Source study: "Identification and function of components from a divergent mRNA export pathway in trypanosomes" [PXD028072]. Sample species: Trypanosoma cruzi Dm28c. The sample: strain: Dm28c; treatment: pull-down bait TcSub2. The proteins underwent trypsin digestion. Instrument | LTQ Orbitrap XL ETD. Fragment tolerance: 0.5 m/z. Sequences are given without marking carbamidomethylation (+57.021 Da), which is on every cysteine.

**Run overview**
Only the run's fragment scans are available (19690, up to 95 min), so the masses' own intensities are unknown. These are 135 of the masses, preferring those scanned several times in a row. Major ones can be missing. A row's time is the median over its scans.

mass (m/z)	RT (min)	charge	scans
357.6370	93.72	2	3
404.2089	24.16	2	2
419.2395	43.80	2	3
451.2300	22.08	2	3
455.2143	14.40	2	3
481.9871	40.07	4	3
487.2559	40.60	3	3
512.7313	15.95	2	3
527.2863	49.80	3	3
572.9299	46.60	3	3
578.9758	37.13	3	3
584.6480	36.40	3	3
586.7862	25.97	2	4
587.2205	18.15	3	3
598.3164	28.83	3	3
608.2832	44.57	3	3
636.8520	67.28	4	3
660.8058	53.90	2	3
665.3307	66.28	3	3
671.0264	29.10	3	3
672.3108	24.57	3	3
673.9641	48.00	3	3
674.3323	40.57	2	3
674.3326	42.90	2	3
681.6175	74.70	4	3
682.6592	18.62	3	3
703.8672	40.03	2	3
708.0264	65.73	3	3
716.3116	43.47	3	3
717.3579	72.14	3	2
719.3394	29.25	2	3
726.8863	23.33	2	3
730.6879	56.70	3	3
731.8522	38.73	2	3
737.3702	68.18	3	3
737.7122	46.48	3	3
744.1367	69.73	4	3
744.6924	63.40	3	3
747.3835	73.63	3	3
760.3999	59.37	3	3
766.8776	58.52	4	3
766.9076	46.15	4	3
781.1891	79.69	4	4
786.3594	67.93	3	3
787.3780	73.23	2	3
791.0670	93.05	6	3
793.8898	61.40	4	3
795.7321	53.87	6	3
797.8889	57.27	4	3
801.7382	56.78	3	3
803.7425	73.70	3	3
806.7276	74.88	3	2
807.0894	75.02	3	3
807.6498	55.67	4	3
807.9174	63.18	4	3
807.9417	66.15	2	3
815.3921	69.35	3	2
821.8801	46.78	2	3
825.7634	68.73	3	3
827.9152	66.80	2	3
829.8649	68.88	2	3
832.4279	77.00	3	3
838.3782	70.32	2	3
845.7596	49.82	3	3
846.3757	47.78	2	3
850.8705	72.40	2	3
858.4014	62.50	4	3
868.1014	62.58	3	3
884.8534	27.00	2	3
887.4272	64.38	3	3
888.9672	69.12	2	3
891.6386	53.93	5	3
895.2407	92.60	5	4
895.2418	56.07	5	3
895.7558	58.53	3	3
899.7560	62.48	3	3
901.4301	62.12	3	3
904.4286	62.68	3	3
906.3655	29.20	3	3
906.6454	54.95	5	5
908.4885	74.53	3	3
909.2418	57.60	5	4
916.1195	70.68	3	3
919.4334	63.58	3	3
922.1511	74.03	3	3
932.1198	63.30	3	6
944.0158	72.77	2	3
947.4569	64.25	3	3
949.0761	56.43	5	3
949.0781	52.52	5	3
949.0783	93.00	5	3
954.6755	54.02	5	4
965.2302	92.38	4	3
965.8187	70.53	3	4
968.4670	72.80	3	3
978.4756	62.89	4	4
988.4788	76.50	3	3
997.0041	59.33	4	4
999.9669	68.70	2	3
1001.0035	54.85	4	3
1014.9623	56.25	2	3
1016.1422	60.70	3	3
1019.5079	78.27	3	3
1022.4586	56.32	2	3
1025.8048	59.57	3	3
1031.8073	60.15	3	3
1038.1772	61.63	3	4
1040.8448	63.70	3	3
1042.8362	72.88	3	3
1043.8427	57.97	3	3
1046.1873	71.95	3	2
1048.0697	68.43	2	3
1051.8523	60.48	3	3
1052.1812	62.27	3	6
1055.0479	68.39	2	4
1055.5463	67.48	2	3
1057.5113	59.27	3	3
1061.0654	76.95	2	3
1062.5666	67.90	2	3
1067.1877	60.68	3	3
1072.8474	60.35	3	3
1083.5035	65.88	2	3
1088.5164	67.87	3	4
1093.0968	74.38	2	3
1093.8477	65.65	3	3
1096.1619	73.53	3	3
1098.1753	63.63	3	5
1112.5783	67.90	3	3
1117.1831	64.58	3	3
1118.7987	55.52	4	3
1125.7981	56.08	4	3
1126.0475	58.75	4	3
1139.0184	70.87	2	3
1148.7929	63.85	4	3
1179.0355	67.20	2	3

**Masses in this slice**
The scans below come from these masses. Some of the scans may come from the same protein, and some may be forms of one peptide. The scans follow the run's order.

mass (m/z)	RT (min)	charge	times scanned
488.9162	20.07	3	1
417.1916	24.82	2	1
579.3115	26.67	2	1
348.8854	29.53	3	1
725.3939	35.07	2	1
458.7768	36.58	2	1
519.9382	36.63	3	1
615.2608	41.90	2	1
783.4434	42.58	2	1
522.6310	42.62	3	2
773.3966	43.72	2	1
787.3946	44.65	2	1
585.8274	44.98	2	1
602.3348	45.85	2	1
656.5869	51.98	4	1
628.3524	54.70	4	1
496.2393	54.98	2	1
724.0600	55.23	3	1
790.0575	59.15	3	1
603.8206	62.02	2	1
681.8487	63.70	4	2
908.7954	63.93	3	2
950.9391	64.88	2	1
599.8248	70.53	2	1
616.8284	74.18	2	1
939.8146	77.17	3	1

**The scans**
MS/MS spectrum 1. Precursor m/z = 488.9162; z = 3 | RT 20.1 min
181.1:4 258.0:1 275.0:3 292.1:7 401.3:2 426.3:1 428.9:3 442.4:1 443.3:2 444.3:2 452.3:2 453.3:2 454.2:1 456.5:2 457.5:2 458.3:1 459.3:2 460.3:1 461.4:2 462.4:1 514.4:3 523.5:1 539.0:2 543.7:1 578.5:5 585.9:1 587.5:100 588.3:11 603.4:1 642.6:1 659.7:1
Rank 1: YQPHHREEQLK
Reliability: almost certain
Marked peaks:
587.5	y9^2
292.1	b2
275.0	b2-17
539.0	y8^2
461.4	y7-18^2

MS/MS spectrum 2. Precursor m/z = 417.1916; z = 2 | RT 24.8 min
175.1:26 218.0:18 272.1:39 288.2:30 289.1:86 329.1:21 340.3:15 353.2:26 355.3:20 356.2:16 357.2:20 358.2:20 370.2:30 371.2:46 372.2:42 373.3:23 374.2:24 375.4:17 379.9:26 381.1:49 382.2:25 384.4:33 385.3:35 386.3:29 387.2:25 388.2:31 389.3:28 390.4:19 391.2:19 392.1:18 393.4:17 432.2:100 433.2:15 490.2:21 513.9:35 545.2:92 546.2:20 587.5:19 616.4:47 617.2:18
Rank 1: CGAICPR
Reliability: almost certain
Marked peaks:
432.2	y3
545.2	y4
289.1	b3
616.4	y5
272.1	y2
175.1	y1
546.2	y4 M+1
617.2	y5 M+1
218.0	b2
433.2	y3 M+1

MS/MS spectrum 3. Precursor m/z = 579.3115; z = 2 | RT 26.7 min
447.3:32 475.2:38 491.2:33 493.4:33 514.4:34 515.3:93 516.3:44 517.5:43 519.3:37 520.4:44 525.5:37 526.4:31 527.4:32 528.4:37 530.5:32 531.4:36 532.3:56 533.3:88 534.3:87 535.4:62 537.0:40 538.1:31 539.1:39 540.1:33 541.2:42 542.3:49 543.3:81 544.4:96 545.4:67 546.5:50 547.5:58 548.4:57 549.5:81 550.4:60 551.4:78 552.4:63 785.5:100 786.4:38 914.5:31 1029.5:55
Rank 1: KDEPLQVGSGK
Reliability: highly likely
Marked peaks:
785.5	y8
515.3	y10^2
1029.5	y10
786.4	y8 M+1
447.3	y5
914.5	y9

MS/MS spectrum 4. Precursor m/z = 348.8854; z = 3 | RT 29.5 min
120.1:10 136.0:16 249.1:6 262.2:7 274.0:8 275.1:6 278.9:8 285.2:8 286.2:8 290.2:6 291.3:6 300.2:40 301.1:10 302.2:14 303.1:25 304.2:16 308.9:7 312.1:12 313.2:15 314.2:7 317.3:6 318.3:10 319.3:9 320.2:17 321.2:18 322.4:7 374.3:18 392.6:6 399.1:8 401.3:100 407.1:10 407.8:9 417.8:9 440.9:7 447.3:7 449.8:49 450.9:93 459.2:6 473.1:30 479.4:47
Rank 1: SGVTNIVVKK
Reliability: almost certain
Marked peaks:
401.3	y7^2
450.9	y8^2
449.8	b9^2
479.4	y9^2
374.3	y3
320.2	y9^3
459.2	b5

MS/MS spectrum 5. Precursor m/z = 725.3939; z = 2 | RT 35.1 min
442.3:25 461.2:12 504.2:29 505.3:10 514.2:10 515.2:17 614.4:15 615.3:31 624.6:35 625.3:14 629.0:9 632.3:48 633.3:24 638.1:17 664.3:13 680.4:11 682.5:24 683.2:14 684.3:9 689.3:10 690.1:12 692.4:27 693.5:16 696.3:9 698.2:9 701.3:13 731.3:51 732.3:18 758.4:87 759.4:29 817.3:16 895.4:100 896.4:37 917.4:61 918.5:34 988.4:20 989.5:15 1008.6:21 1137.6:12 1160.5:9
Rank 1: AIQELHGSTALGPR
Reliability: almost certain
Marked peaks:
895.4	y9
758.4	y8
896.4	y9 M+1
759.4	y8 M+1
692.4	b6
442.3	y4 or b4
1008.6	y10 or b10
693.5	b6 M+1
614.4	y6
701.3	y7
664.3	a6
690.1	y13^2
1137.6	y11
1160.5	b12-18

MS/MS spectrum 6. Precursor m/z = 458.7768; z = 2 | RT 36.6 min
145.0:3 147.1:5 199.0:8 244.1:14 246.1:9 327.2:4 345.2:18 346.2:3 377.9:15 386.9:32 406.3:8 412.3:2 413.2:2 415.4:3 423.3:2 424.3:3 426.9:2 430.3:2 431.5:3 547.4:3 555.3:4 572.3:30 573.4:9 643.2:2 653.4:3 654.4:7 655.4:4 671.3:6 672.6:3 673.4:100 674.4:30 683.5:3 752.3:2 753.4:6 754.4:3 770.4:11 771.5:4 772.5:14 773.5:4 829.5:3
Against scan 4, this peptide measures about 128.10 Da lighter. Shifted by that mass, divided by the ion's charge: that scan's y3 to 246.1 (y2 here), y8^2 to 386.9 (y7^2 here), y9^2 to 415.4 (y8^2 here).
Rank 1: SGVTNIVVK
Reliability: almost certain
Marked peaks:
673.4	y6
386.9	y7^2
674.4	y6 M+1
572.3	y5
345.2	y3 or b4
377.9	y7-18^2
244.1	b3
772.5	y7
770.4	b8
246.1	y2
573.4	y5 M+1
654.4	b7-17
671.3	b7
753.4	b8-17
147.1	y1
773.5	y7 M+1
771.5	b8 M+1
145.0	b2
829.5	y8
653.4	b7-18
415.4	y8^2
752.3	b8-18

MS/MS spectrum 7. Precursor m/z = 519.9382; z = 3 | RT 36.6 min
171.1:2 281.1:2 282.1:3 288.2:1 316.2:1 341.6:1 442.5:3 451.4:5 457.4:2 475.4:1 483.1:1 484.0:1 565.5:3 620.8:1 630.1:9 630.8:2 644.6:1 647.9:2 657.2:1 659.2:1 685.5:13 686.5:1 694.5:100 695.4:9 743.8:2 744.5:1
Rank 1: AVEELDEKESPLAK
Reliability: highly likely
Marked peaks:
694.5	y12^2
685.5	y12-18^2
630.1	y11^2
451.4	y8^2
282.1	b3-18
442.5	y8-18^2
565.5	y10^2

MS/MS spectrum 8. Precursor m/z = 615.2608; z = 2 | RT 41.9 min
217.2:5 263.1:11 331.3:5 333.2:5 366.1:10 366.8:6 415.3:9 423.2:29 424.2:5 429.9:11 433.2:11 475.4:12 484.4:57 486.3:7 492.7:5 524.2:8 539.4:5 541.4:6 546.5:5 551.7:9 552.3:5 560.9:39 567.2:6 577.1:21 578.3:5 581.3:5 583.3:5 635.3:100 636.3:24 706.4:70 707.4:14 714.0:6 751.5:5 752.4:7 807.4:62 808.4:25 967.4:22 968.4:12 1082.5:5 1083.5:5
Rank 1: FDCTAPDFEK
Reliability: almost certain
Marked peaks:
635.3	y5
706.4	y6
807.4	y7
484.4	y8^2
423.2	b3 or y3
808.4	y7 M+1
636.3	y5 M+1
967.4	y8
577.1	b5-18
707.4	y6 M+1
475.4	y8-18^2
968.4	y8 M+1
263.1	b2
524.2	b4
567.2	a5
1083.5	b9
578.3	b5-18 M+1
1082.5	y9

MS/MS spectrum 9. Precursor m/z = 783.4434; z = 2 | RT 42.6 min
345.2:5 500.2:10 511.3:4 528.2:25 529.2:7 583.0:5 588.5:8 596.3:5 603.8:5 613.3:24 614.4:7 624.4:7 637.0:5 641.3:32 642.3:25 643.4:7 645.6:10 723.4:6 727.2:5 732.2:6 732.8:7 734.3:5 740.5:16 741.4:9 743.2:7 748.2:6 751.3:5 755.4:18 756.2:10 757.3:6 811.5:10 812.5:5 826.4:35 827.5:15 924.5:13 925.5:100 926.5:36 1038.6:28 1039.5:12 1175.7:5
Rank 1: LYNHIVAINPAAAAK
Reliability: almost certain
Marked peaks:
925.5	y10
926.5	y10 M+1
826.4	y9
641.3	b5
1038.6	y11 or b9
642.3	y7
528.2	b4 or y6
613.3	a5
755.4	y8
740.5	b6
827.5	y9 M+1
924.5	b8
500.2	a4
756.2	y8 M+1
645.6	y13^2
811.5	b7
741.4	b6 M+1
588.5	y12^2
643.4	y7 M+1
723.4	b6-17
812.5	b7 M+1
1175.7	y12
603.8	b11^2

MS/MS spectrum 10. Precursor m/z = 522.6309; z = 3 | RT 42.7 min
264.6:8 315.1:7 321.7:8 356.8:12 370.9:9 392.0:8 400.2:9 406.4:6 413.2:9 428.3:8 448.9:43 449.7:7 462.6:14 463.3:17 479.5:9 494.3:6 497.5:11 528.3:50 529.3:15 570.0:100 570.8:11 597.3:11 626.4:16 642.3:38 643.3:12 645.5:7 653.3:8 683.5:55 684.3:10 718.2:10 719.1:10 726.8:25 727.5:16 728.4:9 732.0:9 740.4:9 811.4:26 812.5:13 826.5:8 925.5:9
Same neutral mass as scan 9, at another charge and at about the same time. The peaks in common include scan 9's b6, b7, y7, y9, y10 and y13^2.
Rank 1: LYNHIVAINPAAAAK
Reliability: almost certain
Marked peaks:
528.3	y6
642.3	y7
811.4	b7
726.8	y14^2
529.3	y6 M+1
812.5	b7 M+1
643.3	y7 M+1
925.5	y10
740.4	b6
370.9	b6^2
413.2	y5-18
321.7	y7^2 or b5^2
826.5	y9
645.5	y13^2
406.4	b7^2

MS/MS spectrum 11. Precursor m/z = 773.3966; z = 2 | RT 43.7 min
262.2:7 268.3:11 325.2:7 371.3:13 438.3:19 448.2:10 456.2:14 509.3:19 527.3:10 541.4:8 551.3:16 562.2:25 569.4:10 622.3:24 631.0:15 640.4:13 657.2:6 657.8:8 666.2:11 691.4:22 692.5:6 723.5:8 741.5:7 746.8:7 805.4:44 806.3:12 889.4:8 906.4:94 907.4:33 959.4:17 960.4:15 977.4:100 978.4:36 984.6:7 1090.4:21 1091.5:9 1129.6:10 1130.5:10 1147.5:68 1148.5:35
Rank 1: LTAIGLATNENGESR
Reliability: almost certain
Marked peaks:
977.4	y9
906.4	y8
1147.5	y11
805.4	y7
978.4	y9 M+1
1148.5	y11 M+1
907.4	y8 M+1
562.2	y5
691.4	y6
1090.4	y10
438.3	b5-18
959.4	y9-18
551.3	b6-18
631.0	y12^2
456.2	b5
640.4	b7
371.3	a4
806.3	y7 M+1
268.3	b3-18
569.4	b6
448.2	y4
1129.6	y11-18
1091.5	y10 M+1
723.5	b8-18
541.4	a6
889.4	y8-17
741.5	b8
984.6	b10
262.2	y2
692.5	y6 M+1

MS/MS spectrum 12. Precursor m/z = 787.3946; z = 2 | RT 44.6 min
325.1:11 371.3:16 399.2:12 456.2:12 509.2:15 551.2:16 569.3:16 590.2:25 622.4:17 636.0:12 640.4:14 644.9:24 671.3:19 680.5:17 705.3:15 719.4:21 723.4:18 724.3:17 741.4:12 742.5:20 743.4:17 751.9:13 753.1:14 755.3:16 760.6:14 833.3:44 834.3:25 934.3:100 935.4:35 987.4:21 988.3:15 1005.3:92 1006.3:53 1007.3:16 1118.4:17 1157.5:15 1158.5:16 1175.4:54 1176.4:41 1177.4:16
Relative to scan 11, the neutral mass is about 28.00 Da heavier. Recurring here: that scan's b5, b6, b7 and b8. Moved by the same mass: scan 11's y5 to 590.2, y6 to 719.4, y7 to 833.3, y8 to 934.3, y9 to 1005.3.
Rank 1: LTAIGLATNENGES[Formyl]R
Reliability: more likely than not
Marked peaks:
934.3	y8
1005.3	y9
1175.4	y11
1006.3	y9 M+1
833.3	y7
1176.4	y11 M+1
935.4	y8 M+1
590.2	y5
834.3	y7 M+1
644.9	y12^2
719.4	y6
987.4	y9-18
723.4	b8-18
680.5	y13^2
1118.4	y10
622.4	b7-18
1158.5	y11-17
569.3	b6
1157.5	y11-18
640.4	b7
741.4	b8
399.2	b4
456.2	b5

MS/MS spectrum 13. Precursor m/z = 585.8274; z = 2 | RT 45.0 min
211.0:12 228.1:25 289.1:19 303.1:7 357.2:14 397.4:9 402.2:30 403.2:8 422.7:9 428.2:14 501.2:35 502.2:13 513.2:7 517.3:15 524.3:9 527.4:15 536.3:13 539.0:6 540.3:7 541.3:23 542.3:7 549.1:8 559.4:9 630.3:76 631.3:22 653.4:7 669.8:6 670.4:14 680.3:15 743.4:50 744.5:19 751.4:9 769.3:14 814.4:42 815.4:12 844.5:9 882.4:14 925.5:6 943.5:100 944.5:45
Rank 1: VQEALEVLNR
Reliability: almost certain
Marked peaks:
943.5	y8
630.3	y5
743.4	y6
944.5	y8 M+1
814.4	y7
501.2	y4
402.2	y3
228.1	b2
541.3	b5
631.3	y5 M+1
289.1	y2
744.5	y6 M+1
527.4	y9-18^2
357.2	b3
769.3	b7
428.2	b4
882.4	b8
670.4	b6
536.3	y9^2
502.2	y4 M+1
815.4	y7 M+1
211.0	b2-17
524.3	b5-17
751.4	b7-18
403.2	y3 M+1
513.2	a5
542.3	b5 M+1
653.4	b6-17
925.5	y8-18

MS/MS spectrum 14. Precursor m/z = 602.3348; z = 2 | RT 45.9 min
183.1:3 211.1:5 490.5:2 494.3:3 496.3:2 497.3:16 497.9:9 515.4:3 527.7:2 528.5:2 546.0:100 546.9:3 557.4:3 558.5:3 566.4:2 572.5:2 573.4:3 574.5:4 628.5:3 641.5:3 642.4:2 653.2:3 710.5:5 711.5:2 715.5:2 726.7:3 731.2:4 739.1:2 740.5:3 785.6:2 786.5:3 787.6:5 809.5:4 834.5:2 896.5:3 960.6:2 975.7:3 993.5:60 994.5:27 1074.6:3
Rank 1: LPPSVDTYALK
Reliability: almost certain
Marked peaks:
546.0	y10^2
993.5	y9
994.5	y9 M+1
497.3	y9^2
211.1	b2
809.5	y7
896.5	y8
183.1	a2
975.7	y9-18

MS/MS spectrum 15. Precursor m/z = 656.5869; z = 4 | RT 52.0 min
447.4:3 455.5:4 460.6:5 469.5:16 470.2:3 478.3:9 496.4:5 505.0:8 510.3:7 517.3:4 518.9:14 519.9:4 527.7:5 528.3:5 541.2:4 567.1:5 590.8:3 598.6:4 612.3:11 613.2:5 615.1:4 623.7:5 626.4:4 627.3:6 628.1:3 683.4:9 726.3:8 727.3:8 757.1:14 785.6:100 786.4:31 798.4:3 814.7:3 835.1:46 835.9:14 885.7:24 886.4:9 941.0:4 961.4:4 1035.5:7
Rank 1: VRDLGANQTVGFAYVAYATHEAAAK
Reliability: almost certain
Marked peaks:
785.6	y15^2
835.1	y16^2
885.7	y17^2
757.1	y14^2
612.3	b6
478.3	b9^2
683.4	y13^2
726.3	b7
505.0	y14^3
613.2	b6 M+1
626.4	y6
541.2	b5
961.4	y9
798.4	y8

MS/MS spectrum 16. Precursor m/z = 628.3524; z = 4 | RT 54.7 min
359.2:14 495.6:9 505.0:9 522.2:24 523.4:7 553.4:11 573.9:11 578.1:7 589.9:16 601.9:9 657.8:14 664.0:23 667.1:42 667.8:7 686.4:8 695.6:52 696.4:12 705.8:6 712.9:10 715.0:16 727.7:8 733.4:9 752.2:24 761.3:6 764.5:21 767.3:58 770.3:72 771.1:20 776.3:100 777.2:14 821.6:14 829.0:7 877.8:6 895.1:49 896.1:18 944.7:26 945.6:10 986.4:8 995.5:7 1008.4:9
Rank 1: AIQELHGSTALGPRPLFVTYALR
Reliability: almost certain
Marked peaks:
776.3	y21^3
695.6	y12^2
895.1	b17^2
667.1	y11^2
944.7	b18^2
752.2	y13^2
522.2	y4
664.0	b19^3
589.9	b12^2
359.2	y3
821.6	b16^2
1008.4	b10
505.0	b10^2
686.4	y12-18^2
995.5	b19^2
829.0	y15-18^2
523.4	y4 M+1

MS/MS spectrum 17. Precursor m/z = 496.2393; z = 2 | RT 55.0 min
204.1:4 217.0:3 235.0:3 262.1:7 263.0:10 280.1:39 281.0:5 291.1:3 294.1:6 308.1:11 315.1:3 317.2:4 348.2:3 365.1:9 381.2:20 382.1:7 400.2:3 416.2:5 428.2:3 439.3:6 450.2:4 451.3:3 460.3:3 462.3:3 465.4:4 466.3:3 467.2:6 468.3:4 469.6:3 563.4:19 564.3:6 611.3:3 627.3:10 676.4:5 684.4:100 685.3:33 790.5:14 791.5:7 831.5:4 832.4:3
Rank 1: CFGFVSFK
Reliability: almost certain
Marked peaks:
684.4	y6
280.1	a2
685.3	y6 M+1
381.2	y3
308.1	b2
627.3	y5
365.1	b3
382.1	y3 M+1
294.1	y2
416.2	y7^2
831.5	y7
462.3	y4-18
611.3	b5

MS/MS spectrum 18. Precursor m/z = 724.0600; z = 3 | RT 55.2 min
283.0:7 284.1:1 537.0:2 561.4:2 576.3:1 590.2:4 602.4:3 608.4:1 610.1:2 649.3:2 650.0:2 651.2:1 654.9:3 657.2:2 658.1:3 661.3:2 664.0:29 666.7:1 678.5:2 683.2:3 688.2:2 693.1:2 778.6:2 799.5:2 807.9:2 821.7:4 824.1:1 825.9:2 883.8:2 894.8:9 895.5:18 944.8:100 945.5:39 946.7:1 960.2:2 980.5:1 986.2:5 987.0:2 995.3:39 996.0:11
Relative to scan 16, the neutral mass is about 340.22 Da lighter. Recurring here: that scan's b16^2, b17^2, b18^2, b19^2 and b19^3.
Rank 1: AIQELHGSTALGPRPLFVTY
Reliability: more likely than not
Marked peaks:
944.8	b18^2
995.3	b19^2
664.0	b19^3
895.5	y7
894.8	b17^2
283.0	y2
986.2	b19-18^2
821.7	b16^2
561.4	b11^2

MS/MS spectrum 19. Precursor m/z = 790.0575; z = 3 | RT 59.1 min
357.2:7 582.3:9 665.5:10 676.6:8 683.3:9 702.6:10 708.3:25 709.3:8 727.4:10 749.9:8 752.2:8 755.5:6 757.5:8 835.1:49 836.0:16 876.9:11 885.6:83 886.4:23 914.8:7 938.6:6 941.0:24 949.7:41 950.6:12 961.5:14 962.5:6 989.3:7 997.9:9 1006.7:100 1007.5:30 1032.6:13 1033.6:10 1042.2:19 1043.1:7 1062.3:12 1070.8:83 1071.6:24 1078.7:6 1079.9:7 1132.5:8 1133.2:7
Relative to scan 15, this peptide measures about 255.17 Da lighter. Recurring here: scan 15's y9, y16^2 and y17^2. Shifted by that mass: scan 15's b6 to 357.2 (b4 here).
Rank 1: DLGANQTVGFAYVAYATHEAAAK
Reliability: highly likely
Marked peaks:
1006.7	y19^2
885.6	y17^2
1070.8	y21^2
835.1	y16^2
949.7	y18^2
1042.2	y20^2
961.5	y9
1032.6	y10
727.4	y7
1033.6	y10 M+1
683.3	y13^2 or b7-17
582.3	b6-17
357.2	b4
962.5	y9 M+1

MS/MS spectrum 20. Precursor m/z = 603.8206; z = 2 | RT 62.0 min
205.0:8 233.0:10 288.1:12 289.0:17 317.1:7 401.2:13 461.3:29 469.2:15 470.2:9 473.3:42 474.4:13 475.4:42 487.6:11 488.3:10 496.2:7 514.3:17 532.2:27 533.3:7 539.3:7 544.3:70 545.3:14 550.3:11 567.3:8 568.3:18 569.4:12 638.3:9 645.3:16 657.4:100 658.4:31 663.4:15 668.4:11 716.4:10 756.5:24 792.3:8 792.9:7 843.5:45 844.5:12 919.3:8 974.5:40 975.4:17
Rank 1: TMMSVLANALR
Reliability: almost certain
Marked peaks:
657.4	y6
544.3	y5
843.5	y8
473.3	y4
974.5	y9
658.4	y6 M+1
532.2	b5-18
756.5	y7
975.4	y9 M+1
645.3	b6-18
663.4	b6
545.3	y5 M+1
474.4	y4 M+1
844.5	y8 M+1
288.1	y2
550.3	b5
716.4	b7-18
233.0	b2
488.3	y9^2
919.3	b9
205.0	a2
533.3	b5-18 M+1

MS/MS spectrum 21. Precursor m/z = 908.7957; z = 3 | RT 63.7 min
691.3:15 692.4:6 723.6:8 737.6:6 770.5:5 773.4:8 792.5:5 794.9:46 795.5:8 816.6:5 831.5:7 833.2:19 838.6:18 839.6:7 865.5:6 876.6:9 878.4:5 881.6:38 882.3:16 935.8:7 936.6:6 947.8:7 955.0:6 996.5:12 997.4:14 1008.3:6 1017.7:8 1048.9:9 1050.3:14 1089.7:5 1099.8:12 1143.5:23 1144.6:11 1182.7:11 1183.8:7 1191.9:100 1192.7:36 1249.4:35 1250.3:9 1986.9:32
Rank 1: NLDPSVNDEKLKEVFSAFGEVTSAK
Reliability: highly likely
Marked peaks:
1191.9	y22^2
794.9	y22^3
1249.4	y23^2
1143.5	y11
833.2	y23^3
838.6	y8
691.3	y7
1050.3	y19^2
996.5	y10
1099.8	y20^2
1182.7	y22-18^2
1144.6	y11 M+1
1017.7	b18^2
935.8	y17^2
839.6	y8 M+1
692.4	y7 M+1

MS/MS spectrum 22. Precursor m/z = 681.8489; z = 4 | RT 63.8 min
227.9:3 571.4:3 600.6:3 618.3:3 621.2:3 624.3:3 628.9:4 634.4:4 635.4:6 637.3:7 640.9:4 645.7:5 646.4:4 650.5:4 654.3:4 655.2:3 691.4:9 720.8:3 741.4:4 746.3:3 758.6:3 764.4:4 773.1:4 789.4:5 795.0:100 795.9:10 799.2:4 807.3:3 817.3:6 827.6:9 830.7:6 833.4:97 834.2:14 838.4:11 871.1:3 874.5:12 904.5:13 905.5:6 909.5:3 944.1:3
Same neutral mass as scan 21, in a different charge state and at about the same time. Recurring here: scan 21's y7, y8, y22^3 and y23^3.
Rank 1: NLDPSVNDEKLKEVFSAFGEVTSAK
Reliability: highly likely
Marked peaks:
795.0	y22^3
833.4	y23^3
838.4	y8
691.4	y7
634.4	y6
909.5	y9
944.1	b17^2

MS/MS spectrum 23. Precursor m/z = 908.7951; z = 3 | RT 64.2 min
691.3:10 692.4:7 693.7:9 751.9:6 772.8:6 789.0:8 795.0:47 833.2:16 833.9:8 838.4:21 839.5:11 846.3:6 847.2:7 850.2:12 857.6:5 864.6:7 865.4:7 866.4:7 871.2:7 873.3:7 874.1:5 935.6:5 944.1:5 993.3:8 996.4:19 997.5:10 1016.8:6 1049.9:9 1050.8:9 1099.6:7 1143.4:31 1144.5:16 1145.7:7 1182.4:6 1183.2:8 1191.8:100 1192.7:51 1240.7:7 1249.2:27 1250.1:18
The same precursor as scan 21 and at about the same time. The peaks in common include scan 21's y8, y10, y19^2, y20^2, y22^2, y22^3, y23^2 and y23^3.
Rank 1: NLDPSVNDEKLKEVFSAFGEVTSAK
Reliability: highly likely
Marked peaks:
1191.8	y22^2
795.0	y22^3
1143.4	y11 or y21^2
1249.2	y23^2
838.4	y8
996.4	y10
833.2	y23^3
839.5	y8 M+1
691.3	y7
997.5	y10 M+1
1049.9	y19^2
993.3	y18^2
1099.6	y20^2
944.1	b17^2

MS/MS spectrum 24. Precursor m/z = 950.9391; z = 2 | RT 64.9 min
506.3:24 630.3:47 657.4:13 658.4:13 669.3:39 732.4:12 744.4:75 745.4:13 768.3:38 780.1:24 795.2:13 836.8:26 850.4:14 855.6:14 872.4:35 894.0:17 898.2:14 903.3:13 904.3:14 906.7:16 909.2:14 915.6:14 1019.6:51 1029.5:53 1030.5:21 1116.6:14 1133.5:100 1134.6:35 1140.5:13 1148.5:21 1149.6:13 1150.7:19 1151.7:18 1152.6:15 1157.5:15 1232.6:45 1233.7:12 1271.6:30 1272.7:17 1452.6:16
Rank 1: [Formyl]-SLGYGYVNFQNPADAEK
Reliability: more likely than not
Alternative assignments: S[Formyl]LGYGYVNFQNPADAEK, less likely
The fragments leave the site open.
Marked peaks, taking the likeliest candidate:
1133.5	y10
744.4	y7
1029.5	b9
1019.6	y9
630.3	y6
1232.6	y11
669.3	b6
768.3	b7
1134.6	y10 M+1
872.4	y8
1271.6	b11
506.3	b5
1030.5	b9 M+1
1272.7	b11 M+1
1452.6	y13
1157.5	b10
1140.5	b10-17
745.4	y7 M+1
1233.7	y11 M+1

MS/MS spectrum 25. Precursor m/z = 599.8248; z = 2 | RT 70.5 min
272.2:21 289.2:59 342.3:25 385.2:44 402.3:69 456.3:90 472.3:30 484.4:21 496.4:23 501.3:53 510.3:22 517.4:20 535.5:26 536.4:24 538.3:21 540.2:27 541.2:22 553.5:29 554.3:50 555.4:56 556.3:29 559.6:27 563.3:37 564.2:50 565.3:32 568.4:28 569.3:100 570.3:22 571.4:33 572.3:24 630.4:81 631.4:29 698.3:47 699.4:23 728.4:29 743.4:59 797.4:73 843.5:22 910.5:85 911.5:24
Against scan 13, the neutral mass is about 27.99 Da heavier. The peaks in common include scan 13's y2, y3, y4, y5 and y6. Moved by the same mass: scan 13's b3 to 385.2, b4 to 456.3, b5 to 569.3, b6 to 698.3, b7 to 797.4.
Rank 1: [Formyl]-VQEALEVLNR
Reliability: highly likely
Marked peaks:
569.3	b5
456.3	b4
910.5	b8
630.4	y5
797.4	b7
402.3	y3
289.2	y2
743.4	y6
501.3	y4
698.3	b6
385.2	b3
472.3	y8^2
631.4	y5 M+1
911.5	b8 M+1
699.4	b6 M+1
570.3	b5 M+1
272.2	y2-17
484.4	y4-17

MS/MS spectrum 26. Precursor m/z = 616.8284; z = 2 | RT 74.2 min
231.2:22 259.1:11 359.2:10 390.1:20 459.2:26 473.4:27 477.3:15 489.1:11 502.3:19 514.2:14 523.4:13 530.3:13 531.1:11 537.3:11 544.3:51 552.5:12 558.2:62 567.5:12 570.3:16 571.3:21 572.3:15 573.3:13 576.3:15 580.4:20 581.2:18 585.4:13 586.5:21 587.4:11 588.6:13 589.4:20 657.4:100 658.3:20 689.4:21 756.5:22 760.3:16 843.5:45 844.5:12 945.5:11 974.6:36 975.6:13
Relative to scan 20, this peptide measures about 26.02 Da heavier. Shared peaks include that scan's y4, y5, y6, y7, y8 and y9. Moved by the same mass: that scan's b2 to 259.1, b5 to 576.3, b6 to 689.4, b9 to 945.5.
Rank 1: [Delta:H(2)C(2)]-TMMSVLANALR
Reliability: highly likely
Marked peaks:
657.4	y6
558.2	b5-18
544.3	y5
843.5	y8
974.6	y9
473.4	y4
459.2	b4-18
756.5	y7
231.2	a2
689.4	b6
658.3	y6 M+1
390.1	b3
760.3	b7
477.3	b4
576.3	b5
975.6	y9 M+1
844.5	y8 M+1
945.5	b9
259.1	b2
359.2	y3

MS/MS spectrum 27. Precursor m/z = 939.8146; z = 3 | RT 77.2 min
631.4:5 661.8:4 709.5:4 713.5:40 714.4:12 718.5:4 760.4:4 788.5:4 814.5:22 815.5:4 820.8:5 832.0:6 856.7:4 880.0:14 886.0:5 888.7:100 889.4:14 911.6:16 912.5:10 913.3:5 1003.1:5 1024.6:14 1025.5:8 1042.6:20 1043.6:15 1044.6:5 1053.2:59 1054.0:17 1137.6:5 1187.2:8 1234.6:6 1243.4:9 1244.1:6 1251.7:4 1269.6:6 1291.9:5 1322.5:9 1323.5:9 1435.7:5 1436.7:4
Rank 1: VTGM[Oxidation]LLEM[Oxidation]DNGEILNLLDTPGLLDAK
Reliability: highly likely
Marked peaks:
888.7	b16^2
1053.2	b19^2
713.5	y7
814.5	y8
1042.6	y10
911.6	y9-18
1043.6	y10 M+1
1024.6	y10-18
714.4	y7 M+1
1322.5	b12
1243.4	b23^2
1323.5	b12 M+1
832.0	b15^2
1269.6	y12
1435.7	b13
631.4	b6
1137.6	y11-18
1436.7	b13 M+1
815.5	y8 M+1
718.5	b13^2
1251.7	y12-18
760.4	b7
709.5	b13-18^2

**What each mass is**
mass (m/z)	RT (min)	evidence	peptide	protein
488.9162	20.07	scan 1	YQPHHREEQLK	Polyadenylate-binding protein (V5DUJ1)
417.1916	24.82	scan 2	CGAICPR	40S ribosomal protein S15A (V5C1F5)
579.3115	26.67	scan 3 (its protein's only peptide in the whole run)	KDEPLQVGSGK	4-oxalocrotonate decarboxylase (V5BC65) (rests on one peptide)
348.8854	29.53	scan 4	SGVTNIVVKK	Polyadenylate-binding protein (V5DUJ1)
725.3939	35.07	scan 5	AIQELHGSTALGPR	Polyadenylate-binding protein (V5DUJ1)
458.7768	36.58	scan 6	SGVTNIVVK	Polyadenylate-binding protein (V5DUJ1)
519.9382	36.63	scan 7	AVEELDEKESPLAK	Polyadenylate-binding protein (V5DUJ1)
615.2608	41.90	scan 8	FDCTAPDFEK	40S ribosomal protein S15A (V5C1F5)
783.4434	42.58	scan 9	LYNHIVAINPAAAAK	Polyadenylate-binding protein (V5DUJ1)
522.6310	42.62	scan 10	LYNHIVAINPAAAAK	Polyadenylate-binding protein (V5DUJ1)
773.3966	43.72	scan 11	LTAIGLATNENGESR	Polyadenylate-binding protein (V5DUJ1)
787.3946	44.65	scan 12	LTAIGLATNENGES[Formyl]R (uncertain)	Polyadenylate-binding protein (V5DUJ1), if the peptide is right
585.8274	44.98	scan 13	VQEALEVLNR	Polyadenylate-binding protein (V5DUJ1)
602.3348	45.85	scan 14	LPPSVDTYALK	Polyadenylate-binding protein (V5DUJ1)
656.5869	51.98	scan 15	VRDLGANQTVGFAYVAYATHEAAAK	Polyadenylate-binding protein (V5DUJ1)
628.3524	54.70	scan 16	AIQELHGSTALGPRPLFVTYALR	Polyadenylate-binding protein (V5DUJ1)
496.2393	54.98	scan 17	CFGFVSFK	Polyadenylate-binding protein (V5DUJ1)
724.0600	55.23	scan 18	AIQELHGSTALGPRPLFVTY (uncertain)	Polyadenylate-binding protein (V5DUJ1), if the peptide is right
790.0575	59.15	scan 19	DLGANQTVGFAYVAYATHEAAAK	Polyadenylate-binding protein (V5DUJ1)
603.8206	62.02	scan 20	TMMSVLANALR	40S ribosomal protein S15A (V5C1F5)
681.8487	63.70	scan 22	NLDPSVNDEKLKEVFSAFGEVTSAK	Polyadenylate-binding protein (V5DUJ1)
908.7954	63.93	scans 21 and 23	NLDPSVNDEKLKEVFSAFGEVTSAK	Polyadenylate-binding protein (V5DUJ1)
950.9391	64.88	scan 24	[Formyl]-SLGYGYVNFQNPADAEK (site uncertain)	Polyadenylate-binding protein (V5DUJ1)
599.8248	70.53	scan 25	[Formyl]-VQEALEVLNR	Polyadenylate-binding protein (V5DUJ1)
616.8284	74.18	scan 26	[Delta:H(2)C(2)]-TMMSVLANALR	40S ribosomal protein S15A (V5C1F5)
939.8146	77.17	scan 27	VTGM[Oxidation]LLEM[Oxidation]DNGEILNLLDTPGLLDAK	Polyadenylate-binding protein (V5DUJ1)

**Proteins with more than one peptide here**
- Scans 1, 4, 5, 6, 7, 9, 10, 11, 13, 14, 15, 16, 17, 19, 21, 22, 23, 24, 25 and 27: 16 peptides of Polyadenylate-binding protein (TCDM_00069, V5DUJ1). These scans cover residues 49-65, 93-113, 122-136, 171-181, 190-253, 330-337, 345-367 and 496-546 of its 550 residues. Scans 12 and 18 may belong here too.
- Scans 2, 8, 20 and 26: 3 peptides of 40S ribosomal protein S15A (TCDM_14509, V5C1F5). These scans cover residues 17-27 and 87-103 of its 145 residues.